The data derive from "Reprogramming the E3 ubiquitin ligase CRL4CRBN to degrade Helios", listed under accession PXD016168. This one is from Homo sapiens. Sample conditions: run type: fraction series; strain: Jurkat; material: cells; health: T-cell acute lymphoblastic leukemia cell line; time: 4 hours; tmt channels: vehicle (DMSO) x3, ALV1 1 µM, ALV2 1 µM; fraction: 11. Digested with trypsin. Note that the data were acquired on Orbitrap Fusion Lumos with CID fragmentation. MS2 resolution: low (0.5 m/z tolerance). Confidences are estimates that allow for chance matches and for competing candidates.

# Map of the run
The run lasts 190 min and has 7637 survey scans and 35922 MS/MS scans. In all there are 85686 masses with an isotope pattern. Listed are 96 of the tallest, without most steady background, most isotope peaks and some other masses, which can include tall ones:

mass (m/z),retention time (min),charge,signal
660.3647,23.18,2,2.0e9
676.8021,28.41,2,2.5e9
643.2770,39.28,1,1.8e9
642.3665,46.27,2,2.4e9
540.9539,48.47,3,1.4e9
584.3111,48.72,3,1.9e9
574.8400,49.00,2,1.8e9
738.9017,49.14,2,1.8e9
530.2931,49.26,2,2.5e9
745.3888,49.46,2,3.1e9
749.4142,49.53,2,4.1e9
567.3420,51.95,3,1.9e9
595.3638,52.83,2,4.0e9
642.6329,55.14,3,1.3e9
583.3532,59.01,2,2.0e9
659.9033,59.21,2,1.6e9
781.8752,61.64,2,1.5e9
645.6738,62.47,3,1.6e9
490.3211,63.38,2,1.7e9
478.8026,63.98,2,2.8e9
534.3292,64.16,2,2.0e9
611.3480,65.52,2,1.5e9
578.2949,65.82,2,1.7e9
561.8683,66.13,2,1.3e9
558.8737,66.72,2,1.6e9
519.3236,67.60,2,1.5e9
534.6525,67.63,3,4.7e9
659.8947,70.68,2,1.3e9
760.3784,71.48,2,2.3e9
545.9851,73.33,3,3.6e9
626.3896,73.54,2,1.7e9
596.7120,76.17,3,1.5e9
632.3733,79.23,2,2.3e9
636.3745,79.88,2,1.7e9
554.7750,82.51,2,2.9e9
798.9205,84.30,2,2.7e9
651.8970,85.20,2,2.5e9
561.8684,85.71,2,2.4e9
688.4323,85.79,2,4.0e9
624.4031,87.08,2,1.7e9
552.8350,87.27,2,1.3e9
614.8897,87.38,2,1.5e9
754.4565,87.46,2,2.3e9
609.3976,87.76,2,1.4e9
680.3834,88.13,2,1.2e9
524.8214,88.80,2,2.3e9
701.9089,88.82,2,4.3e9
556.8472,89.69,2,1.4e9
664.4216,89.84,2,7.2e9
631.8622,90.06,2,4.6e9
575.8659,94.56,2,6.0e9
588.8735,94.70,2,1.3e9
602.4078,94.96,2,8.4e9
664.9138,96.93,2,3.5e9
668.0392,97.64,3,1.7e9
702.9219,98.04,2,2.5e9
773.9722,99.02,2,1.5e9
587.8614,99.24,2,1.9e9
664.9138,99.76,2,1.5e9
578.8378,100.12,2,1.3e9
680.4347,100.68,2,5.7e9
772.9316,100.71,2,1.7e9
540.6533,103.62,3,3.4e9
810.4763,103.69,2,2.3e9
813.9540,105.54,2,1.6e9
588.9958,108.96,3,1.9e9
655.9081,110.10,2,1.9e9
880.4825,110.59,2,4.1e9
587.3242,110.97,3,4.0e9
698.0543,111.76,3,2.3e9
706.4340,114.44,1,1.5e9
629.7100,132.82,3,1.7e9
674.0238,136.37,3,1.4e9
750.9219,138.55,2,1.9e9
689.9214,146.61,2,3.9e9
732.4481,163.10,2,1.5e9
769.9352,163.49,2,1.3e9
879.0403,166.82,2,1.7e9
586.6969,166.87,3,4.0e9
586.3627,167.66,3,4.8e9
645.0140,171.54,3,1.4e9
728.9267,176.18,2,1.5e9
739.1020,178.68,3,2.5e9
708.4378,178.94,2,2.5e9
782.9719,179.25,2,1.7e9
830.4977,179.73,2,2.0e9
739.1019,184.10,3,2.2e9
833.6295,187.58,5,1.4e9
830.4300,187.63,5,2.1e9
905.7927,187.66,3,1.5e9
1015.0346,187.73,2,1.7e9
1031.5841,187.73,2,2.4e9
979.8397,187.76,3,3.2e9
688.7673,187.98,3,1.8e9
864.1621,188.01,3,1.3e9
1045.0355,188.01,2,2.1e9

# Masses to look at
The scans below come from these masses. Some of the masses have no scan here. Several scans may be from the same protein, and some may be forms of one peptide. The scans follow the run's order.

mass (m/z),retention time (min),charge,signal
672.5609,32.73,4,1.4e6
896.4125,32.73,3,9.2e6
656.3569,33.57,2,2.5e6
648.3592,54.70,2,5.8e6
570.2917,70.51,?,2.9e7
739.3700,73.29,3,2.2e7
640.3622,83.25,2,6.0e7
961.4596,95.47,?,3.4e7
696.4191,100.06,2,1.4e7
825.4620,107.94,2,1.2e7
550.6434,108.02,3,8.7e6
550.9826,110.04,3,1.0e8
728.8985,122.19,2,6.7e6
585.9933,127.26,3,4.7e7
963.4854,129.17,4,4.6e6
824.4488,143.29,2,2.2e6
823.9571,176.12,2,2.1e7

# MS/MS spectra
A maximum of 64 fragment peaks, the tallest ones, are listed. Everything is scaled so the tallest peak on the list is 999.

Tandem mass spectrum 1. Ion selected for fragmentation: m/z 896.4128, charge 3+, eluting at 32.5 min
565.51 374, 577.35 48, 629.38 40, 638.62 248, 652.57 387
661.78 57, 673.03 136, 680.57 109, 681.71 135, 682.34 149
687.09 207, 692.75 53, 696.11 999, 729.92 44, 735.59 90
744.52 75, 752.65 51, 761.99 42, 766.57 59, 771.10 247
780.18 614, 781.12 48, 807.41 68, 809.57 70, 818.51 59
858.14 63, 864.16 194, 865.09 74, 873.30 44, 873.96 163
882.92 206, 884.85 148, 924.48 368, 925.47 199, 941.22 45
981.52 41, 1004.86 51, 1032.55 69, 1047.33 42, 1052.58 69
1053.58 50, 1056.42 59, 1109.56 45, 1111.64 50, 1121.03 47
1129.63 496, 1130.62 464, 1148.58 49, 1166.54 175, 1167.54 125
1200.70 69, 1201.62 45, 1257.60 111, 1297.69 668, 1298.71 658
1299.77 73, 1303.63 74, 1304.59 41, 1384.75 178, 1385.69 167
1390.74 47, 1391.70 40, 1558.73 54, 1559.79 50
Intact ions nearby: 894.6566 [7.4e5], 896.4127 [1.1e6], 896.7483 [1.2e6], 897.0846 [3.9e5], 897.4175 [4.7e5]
Candidates, best first: {"[TMT6plex]-YTGEEDGAGGHSPAPPQTEEC[Carbamidomethyl]LR": "99%"}
Fragment matches: y9 2+ 565.51, y4 577.35, b11 2+ 652.57, b12-H2O 2+ 687.09, b12 2+ 696.11, b13-H2O 2+ 735.59, b13 2+ 744.52, b14-H2O 2+ 771.10, b14 2+ 780.18, y6 807.41, y15 2+ 818.51, b6 924.48, b6 M+1 925.47, b17 2+ 941.22, b7 981.52, y8 1032.55, b8 1052.58, b8 M+1 1053.58, b9 1109.56, y9 1129.63, b10 1166.54, b10 M+1 1167.54, y11 1297.69, y11 M+1 1298.71, b11 1303.63, b11 M+1 1304.59, y12 1384.75, y12 M+1 1385.69, b12 1390.74, b12 M+1 1391.70, b14 1558.73, b14 M+1 1559.79

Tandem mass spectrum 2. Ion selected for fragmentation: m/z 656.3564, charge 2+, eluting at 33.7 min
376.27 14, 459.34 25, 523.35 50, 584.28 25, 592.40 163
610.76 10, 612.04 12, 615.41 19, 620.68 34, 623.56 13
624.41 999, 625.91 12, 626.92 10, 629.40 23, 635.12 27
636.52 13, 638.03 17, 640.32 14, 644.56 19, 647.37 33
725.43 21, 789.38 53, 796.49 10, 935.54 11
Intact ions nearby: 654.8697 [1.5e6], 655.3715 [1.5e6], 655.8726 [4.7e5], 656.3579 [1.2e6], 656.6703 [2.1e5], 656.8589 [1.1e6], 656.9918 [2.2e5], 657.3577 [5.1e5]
Candidates, best first: {"[TMT6plex]-M[Oxidation]SPLDM[Oxidation]K[TMT6plex]": "90%"}
Fragment matches: y1 376.27, y6-H2O 2+ 459.34, y2 523.35, precursor-H2O 2+ 647.37, b5 789.38

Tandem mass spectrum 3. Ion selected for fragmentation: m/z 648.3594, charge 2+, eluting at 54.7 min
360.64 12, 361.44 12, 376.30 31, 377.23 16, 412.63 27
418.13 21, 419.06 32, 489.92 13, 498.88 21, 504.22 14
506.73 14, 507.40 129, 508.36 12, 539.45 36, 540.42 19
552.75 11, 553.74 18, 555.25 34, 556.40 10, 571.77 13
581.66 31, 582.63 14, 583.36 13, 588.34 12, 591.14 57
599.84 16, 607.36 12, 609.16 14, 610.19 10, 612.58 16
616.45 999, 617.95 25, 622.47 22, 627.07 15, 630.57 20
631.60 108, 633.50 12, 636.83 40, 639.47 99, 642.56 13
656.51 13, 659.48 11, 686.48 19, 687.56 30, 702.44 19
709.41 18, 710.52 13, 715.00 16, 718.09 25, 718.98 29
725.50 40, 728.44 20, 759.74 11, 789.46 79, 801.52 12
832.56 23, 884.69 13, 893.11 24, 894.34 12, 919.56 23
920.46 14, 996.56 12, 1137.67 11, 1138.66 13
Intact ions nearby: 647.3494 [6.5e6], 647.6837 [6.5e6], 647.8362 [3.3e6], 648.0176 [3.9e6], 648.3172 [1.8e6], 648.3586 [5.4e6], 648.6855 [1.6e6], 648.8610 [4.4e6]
Compared with scan 2, this peptide measures about 15.99 Da lighter. The peaks in common include scan 2's b5 and y1. Moved by the same mass: scan 2's y2 to 507.40.
Candidates, best first: {"[TMT6plex]-M[Oxidation]SPLDMK[TMT6plex]": "90%"}
Fragment matches: y1 376.30, y2 507.40, y2 M+1 508.36, y3 622.47, precursor-H2O 2+ 639.47, b5 789.46, y5 832.56, y6 919.56

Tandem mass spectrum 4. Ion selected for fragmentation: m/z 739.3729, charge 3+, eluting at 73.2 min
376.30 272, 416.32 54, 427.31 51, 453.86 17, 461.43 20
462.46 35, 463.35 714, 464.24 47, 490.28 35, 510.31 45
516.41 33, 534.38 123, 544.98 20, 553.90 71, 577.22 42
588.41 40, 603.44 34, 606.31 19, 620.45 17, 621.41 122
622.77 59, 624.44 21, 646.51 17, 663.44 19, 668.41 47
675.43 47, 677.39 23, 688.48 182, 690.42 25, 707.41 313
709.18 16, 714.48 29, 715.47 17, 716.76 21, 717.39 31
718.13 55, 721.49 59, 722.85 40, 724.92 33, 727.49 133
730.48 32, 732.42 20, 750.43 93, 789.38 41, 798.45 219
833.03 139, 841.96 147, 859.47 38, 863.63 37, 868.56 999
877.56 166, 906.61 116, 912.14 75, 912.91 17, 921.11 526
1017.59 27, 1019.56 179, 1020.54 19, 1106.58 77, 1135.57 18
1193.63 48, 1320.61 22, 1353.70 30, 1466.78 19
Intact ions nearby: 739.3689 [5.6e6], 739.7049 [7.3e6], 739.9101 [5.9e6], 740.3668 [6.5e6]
Candidates, best first: {"[TMT6plex]-SVSC[Carbamidomethyl]DGALSSC[Carbamidomethyl]IESASK[TMT6plex]": "99%"}
Fragment matches: y1 376.30, b2 416.32, y2 463.35, y2 M+1 464.24, b8 2+ 510.31, y3-H2O 516.41, y3 534.38, b9 2+ 553.90, b10-H2O 2+ 588.41, y4-H2O 603.44, y4 621.41, b4 663.44, b11-H2O 2+ 668.41, b11 2+ 677.39, b12-H2O 2+ 724.92, y5 750.43, b13-H2O 2+ 789.38, b13 2+ 798.45, b14-H2O 2+ 833.03, b14 2+ 841.96, y6 863.63, b15-H2O 2+ 868.56, b15 2+ 877.56, b7 906.61, b16-H2O 2+ 912.14, b16 2+ 921.11, b8 1019.56, b8 M+1 1020.54, b9 1106.58, b10 1193.63, b11 1353.70, b12 1466.78

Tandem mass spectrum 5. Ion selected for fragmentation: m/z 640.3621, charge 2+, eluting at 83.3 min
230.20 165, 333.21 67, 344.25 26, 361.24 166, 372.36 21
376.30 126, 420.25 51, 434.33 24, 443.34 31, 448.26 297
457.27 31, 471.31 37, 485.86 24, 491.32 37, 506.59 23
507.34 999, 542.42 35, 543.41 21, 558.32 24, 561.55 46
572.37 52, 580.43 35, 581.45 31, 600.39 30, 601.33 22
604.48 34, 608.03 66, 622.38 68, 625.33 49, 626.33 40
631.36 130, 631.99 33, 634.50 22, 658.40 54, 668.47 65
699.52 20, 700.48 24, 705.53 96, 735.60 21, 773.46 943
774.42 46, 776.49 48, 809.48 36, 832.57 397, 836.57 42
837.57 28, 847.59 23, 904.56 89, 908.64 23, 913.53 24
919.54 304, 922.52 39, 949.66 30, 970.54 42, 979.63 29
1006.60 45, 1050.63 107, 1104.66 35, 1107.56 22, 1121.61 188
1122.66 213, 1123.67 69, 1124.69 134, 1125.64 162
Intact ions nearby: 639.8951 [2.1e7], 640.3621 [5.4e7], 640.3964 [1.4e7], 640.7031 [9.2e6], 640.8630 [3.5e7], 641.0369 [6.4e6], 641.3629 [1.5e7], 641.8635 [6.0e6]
Relative to scan 3, the neutral mass is about 15.99 Da lighter. The peaks in common include scan 3's y1, y2, y3, y5 and y6. Shifted by that mass: scan 3's b5 to 773.46.
Candidates, best first: {"[TMT6plex]-MSPLDMK[TMT6plex]": "99%"}
Fragment matches: a1 333.21, b1 361.24, y1 376.30, a2 420.25, b2 448.26, y2 507.34, y3 622.38, precursor-H2O 2+ 631.36, b4 658.40, y4 735.60, b5 773.46, b5 M+1 774.42, y5 832.57, b6 904.56, y6 919.54

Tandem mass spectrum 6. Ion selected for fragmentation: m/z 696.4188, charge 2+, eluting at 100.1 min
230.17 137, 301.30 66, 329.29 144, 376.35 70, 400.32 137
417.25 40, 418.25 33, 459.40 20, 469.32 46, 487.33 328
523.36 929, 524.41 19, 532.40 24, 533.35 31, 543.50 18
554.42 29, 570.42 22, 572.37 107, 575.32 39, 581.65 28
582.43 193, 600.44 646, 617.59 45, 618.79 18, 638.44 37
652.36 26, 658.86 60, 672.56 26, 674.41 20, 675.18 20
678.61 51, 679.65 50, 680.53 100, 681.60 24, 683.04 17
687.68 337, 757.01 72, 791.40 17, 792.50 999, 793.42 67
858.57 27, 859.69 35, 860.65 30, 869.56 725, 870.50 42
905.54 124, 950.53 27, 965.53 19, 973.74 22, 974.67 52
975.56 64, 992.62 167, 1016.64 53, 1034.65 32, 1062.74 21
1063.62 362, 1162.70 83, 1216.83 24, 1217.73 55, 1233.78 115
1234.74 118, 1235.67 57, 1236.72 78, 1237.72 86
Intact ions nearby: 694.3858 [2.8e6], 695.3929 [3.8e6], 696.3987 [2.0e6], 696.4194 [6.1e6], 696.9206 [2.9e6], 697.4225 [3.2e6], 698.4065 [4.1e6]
Candidates, best first: {"[TMT6plex]-VASLPGDFK[TMT6plex]": "99%"}
Fragment matches: a1 301.30, b1 329.29, y1 376.35, b2 400.32, a3 459.40, b3-H2O 469.32, b3 487.33, y2 523.36, y2 M+1 524.41, y8 2+ 532.40, a4 572.37, b4-H2O 582.43, b4 600.44, y3 638.44, precursor-H2O 2+ 687.68, y5 792.50, y5 M+1 793.42, b7 869.56, b7 M+1 870.50, y6 905.54, y7-H2O 974.67, y7-NH3 975.56, y7 992.62, b8 1016.64, y8 1063.62

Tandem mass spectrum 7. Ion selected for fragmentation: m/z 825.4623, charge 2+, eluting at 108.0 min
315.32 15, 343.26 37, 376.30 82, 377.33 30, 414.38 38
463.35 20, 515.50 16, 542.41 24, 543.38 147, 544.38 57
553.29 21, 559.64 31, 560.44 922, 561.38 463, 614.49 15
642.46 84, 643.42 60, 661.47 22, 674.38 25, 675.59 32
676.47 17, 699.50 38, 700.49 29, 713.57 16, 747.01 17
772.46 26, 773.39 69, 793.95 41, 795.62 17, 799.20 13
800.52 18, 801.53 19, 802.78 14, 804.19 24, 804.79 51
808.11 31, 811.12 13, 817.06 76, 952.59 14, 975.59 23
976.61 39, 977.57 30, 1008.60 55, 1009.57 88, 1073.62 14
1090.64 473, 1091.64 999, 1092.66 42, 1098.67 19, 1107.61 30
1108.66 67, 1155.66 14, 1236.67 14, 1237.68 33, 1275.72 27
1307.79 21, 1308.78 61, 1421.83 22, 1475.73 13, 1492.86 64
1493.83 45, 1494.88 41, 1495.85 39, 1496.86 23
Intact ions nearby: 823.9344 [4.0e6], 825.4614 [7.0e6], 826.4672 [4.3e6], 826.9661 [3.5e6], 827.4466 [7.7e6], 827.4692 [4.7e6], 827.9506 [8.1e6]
Candidates, best first: {"[TMT6plex]-LAEVGEFDPSK[TMT6plex]": "99%"}
Fragment matches: a1 315.32, b1 343.26, y1 376.30, y1 M+1 377.33, b2 414.38, y2 463.35, y3-H2O 542.41, b3 543.38, b3 M+1 544.38, y3 560.44, b4 642.46, y4 675.59, y4 M+1 676.47, b5 699.50, b7 975.59, y7 1008.60, b8 1090.64, y8 1107.61, y10 1307.79

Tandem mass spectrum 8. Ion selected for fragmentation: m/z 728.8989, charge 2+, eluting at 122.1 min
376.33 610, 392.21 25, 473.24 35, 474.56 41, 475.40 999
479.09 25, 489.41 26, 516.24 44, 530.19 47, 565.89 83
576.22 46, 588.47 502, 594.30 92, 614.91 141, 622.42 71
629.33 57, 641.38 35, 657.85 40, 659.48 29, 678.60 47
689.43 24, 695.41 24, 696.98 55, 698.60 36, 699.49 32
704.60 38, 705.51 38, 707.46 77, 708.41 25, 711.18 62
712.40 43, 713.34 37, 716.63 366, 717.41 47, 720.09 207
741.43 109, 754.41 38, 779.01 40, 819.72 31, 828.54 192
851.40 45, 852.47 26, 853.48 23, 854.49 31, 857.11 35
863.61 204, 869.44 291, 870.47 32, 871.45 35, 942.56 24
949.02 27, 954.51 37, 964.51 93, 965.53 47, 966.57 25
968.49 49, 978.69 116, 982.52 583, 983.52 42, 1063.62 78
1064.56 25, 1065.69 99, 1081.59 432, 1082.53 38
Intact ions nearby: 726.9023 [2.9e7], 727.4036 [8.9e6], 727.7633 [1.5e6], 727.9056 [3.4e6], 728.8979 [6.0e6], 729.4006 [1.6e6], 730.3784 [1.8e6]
Candidates, best first: {"LDYSDFQIVK[TMT6plex]": "99%"}
Fragment matches: y1 376.33, b3 392.21, y2 475.40, b5-H2O 576.22, y3 588.47, b5 594.30, y8 2+ 614.91, y4-H2O 698.60, y4 716.63, precursor-H2O 2+ 720.09, b6 741.43, b7-H2O 851.40, y5 863.61, b7 869.44, b7 M+1 870.47, a8 954.51, b8-H2O 964.51, y6 978.69, b8 982.52, b8 M+1 983.52, b9-H2O 1063.62, y7 1065.69, b9 1081.59, b9 M+1 1082.53

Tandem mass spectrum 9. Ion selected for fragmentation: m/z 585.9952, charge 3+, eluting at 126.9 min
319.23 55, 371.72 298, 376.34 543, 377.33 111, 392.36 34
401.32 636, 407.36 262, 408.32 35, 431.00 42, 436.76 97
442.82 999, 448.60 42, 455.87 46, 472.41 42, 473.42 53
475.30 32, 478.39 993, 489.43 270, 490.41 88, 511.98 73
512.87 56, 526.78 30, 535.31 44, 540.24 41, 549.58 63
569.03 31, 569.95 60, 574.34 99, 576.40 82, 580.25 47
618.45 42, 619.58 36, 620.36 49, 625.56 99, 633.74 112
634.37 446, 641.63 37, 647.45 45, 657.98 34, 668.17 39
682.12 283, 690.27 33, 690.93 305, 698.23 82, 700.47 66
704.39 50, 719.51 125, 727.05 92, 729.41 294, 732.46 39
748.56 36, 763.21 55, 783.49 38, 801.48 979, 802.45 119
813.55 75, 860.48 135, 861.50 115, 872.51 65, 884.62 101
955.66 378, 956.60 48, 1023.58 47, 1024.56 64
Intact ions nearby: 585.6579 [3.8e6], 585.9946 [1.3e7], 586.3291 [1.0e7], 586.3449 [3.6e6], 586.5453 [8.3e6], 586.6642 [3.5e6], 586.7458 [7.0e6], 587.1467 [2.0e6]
Candidates, best first: {"[TMT6plex]-AVWGGLAAPGASLGSGR": "99%"}
Fragment matches: y3 319.23, y4 376.34, y4 M+1 377.33, y9 2+ 401.32, b6 2+ 407.36, y10 2+ 436.76, b7 2+ 442.82, b8 2+ 478.39, y5 489.43, y5 M+1 490.41, y6 576.40, b12-H2O 2+ or b4-H2O 625.56, b12 2+ 634.37, y7 647.45, b13-H2O 2+ 682.12, b13 2+ 690.93, b5 700.47, y8 704.39, b14 2+ or y16-H2O 2+ 719.51, y9 801.48, y9 M+1 802.45, b6 813.55, y10 872.51, b7 884.62, b8 955.66, b8 M+1 956.60

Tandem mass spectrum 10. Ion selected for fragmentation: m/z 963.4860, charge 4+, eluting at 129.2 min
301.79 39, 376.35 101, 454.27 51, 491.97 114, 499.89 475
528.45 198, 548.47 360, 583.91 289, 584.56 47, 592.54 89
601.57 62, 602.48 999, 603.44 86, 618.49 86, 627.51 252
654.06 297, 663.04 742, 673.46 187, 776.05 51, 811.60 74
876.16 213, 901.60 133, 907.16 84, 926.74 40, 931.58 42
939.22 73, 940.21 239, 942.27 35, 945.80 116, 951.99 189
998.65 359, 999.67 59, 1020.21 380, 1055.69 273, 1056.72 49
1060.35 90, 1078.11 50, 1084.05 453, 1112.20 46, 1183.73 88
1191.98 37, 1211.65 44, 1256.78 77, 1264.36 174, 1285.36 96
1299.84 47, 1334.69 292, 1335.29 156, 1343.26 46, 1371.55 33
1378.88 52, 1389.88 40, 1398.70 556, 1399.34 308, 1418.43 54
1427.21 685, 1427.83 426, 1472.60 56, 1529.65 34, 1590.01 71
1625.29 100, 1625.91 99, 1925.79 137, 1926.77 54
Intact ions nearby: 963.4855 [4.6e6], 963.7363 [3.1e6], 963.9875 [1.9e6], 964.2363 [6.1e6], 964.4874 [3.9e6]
Candidates, best first: {"[TMT6plex]-RVESPALLASAPEAEGAC[Carbamidomethyl]PSC[Carbamidomethyl]EGVQGPPMAPEK[TMT6plex]": "99%"}
Fragment matches: y3 2+ 301.79, y1 376.35, b7 2+ 491.97, y7 2+ 499.89, y8 2+ 528.45, b8 2+ 548.47, b9 2+ 583.91, y9 2+ 592.54, y3 602.48, y3 M+1 603.44, b10-H2O 2+ 618.49, b10 2+ 627.51, b11-H2O 2+ 654.06, b11 2+ 663.04, y4 673.46, b13 2+ 776.05, b14 2+ 811.60, b15 2+ 876.16, y6 901.60, y15 2+ 907.16, b17 2+ 940.21, y7 998.65, y7 M+1 999.67, b18 2+ 1020.21, y8 1055.69, y8 M+1 1056.72, b20 2+ 1112.20, y9 1183.73, b22 2+ 1256.78, y22 2+ 1264.36, b23 2+ 1285.36, y23 2+ 1299.84, y24 2+ 1343.26, y25 2+ 1378.88, b25-H2O 2+ 1389.88, b25 2+ 1398.70, b26-H2O 2+ 1418.43, b26 2+ 1427.21, b29 2+ 1590.01, b30 2+ 1625.29

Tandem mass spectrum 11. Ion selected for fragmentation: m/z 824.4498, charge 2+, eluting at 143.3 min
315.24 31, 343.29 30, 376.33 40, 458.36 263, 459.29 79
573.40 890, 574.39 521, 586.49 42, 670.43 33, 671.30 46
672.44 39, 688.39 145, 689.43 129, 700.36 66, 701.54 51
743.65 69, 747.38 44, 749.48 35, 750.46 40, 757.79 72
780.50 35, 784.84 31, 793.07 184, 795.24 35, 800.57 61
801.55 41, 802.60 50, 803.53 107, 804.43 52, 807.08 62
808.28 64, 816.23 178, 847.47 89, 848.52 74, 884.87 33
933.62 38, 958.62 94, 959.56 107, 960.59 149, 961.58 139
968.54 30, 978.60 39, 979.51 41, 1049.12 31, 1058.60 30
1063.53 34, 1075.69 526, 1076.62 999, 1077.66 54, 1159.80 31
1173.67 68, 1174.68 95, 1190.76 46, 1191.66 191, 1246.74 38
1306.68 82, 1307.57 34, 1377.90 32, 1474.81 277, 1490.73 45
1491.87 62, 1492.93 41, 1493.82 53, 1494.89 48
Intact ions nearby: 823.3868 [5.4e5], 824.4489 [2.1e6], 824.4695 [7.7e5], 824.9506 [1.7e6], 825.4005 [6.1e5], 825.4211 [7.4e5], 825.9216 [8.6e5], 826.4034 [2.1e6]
Candidates, best first: {"[TMT6plex]-LDQNFLN[Deamidated]GIIDR": "99%"}
Fragment matches: a1 315.24, b1 343.29, b2 458.36, b2 M+1 459.29, y5 573.40, b3 586.49, y6-H2O 670.43, y6-NH3 671.30, y6 688.39, b4 700.36, b5 847.47, b6 960.59, b7-NH3 1058.60, b7 1075.69, y10-NH3 1173.67, y10 1190.76

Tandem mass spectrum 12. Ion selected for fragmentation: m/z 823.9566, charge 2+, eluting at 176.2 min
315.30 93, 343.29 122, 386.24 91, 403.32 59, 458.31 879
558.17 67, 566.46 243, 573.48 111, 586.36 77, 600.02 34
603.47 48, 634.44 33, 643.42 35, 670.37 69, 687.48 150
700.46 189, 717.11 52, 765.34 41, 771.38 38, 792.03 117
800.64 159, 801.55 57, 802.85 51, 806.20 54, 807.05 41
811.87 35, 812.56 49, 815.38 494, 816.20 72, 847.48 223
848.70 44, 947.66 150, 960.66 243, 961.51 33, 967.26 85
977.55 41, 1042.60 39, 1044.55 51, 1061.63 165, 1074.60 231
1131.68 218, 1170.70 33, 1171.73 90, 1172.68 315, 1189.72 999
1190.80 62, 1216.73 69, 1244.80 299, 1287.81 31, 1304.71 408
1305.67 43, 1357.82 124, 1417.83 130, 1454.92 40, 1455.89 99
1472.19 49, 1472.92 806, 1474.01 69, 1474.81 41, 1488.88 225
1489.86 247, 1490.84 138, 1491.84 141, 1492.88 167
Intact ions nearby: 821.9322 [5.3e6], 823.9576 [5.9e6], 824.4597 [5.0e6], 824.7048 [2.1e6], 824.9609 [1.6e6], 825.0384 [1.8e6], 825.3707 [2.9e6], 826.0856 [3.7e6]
Relative to scan 11, the neutral mass is about 0.99 Da lighter. Shared peaks include scan 11's b1, b2, b4, b5, b6 and y5.
Candidates, best first: {"[TMT6plex]-LDQNFLNGIIDR": "99%"}
Fragment matches: a1 315.30, b1 343.29, y3-NH3 386.24, y3 403.32, b2 458.31, y5 573.48, y6-NH3 670.37, y6 687.48, b4 700.46, y7 800.64, y7 M+1 801.55, precursor-H2O 2+ 815.38, b5 847.48, y8 947.66, b6 960.66, b6 M+1 961.51, y9-NH3 1044.55, y9 1061.63, b7 1074.60, b8 1131.68, y10-H2O 1171.73, y10-NH3 1172.68, y10 1189.72, y10 M+1 1190.80, a9 1216.73, b9 1244.80, y11-NH3 1287.81, y11 1304.71, y11 M+1 1305.67, b10 1357.82, b11-H2O 1454.92, b11-NH3 1455.89, b11 1472.92, b11 M+1 1474.01

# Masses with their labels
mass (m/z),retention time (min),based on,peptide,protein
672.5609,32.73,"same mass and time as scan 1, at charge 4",[TMT6plex]-YTGEEDGAGGHSPAPPQTEEC[Carbamidomethyl]LR,RECQL5
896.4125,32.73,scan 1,[TMT6plex]-YTGEEDGAGGHSPAPPQTEEC[Carbamidomethyl]LR,RECQL5
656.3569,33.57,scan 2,[TMT6plex]-M[Oxidation]SPLDM[Oxidation]K[TMT6plex],TRAPPC1
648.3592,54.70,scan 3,[TMT6plex]-M[Oxidation]SPLDMK[TMT6plex],TRAPPC1
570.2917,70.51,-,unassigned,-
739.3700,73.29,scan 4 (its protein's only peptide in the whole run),[TMT6plex]-SVSC[Carbamidomethyl]DGALSSC[Carbamidomethyl]IESASK[TMT6plex],ARHGAP11A (rests on one peptide)
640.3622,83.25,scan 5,[TMT6plex]-MSPLDMK[TMT6plex],TRAPPC1
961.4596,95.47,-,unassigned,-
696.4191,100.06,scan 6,[TMT6plex]-VASLPGDFK[TMT6plex],RAI1
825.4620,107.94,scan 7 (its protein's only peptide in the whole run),[TMT6plex]-LAEVGEFDPSK[TMT6plex],CCDC106 (rests on one peptide)
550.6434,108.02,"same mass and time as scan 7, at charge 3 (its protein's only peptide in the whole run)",[TMT6plex]-LAEVGEFDPSK[TMT6plex],CCDC106 (rests on one peptide)
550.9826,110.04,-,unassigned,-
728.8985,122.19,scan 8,LDYSDFQIVK[TMT6plex],ACYP1
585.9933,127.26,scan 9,[TMT6plex]-AVWGGLAAPGASLGSGR,TARBP1
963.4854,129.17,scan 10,[TMT6plex]-RVESPALLASAPEAEGAC[Carbamidomethyl]PSC[Carbamidomethyl]EGVQGPPMAPEK[TMT6plex],RECQL5
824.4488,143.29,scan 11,[TMT6plex]-LDQNFLN[Deamidated]GIIDR,TARBP1
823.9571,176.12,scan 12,[TMT6plex]-LDQNFLNGIIDR,TARBP1

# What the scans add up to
- Scans 1 and 10: 2 peptides of ATP-dependent DNA helicase Q5 (RECQL5, O94762). These scans cover residues 771-826 of its 991 residues.
- Scans 9, 11 and 12: 2 peptides of tRNA (guanosine(18)-2'-O)-methyltransferase TARBP1 (TARBP1, Q13395). These scans cover residues 209-225 and 1183-1194 of its 1621 residues.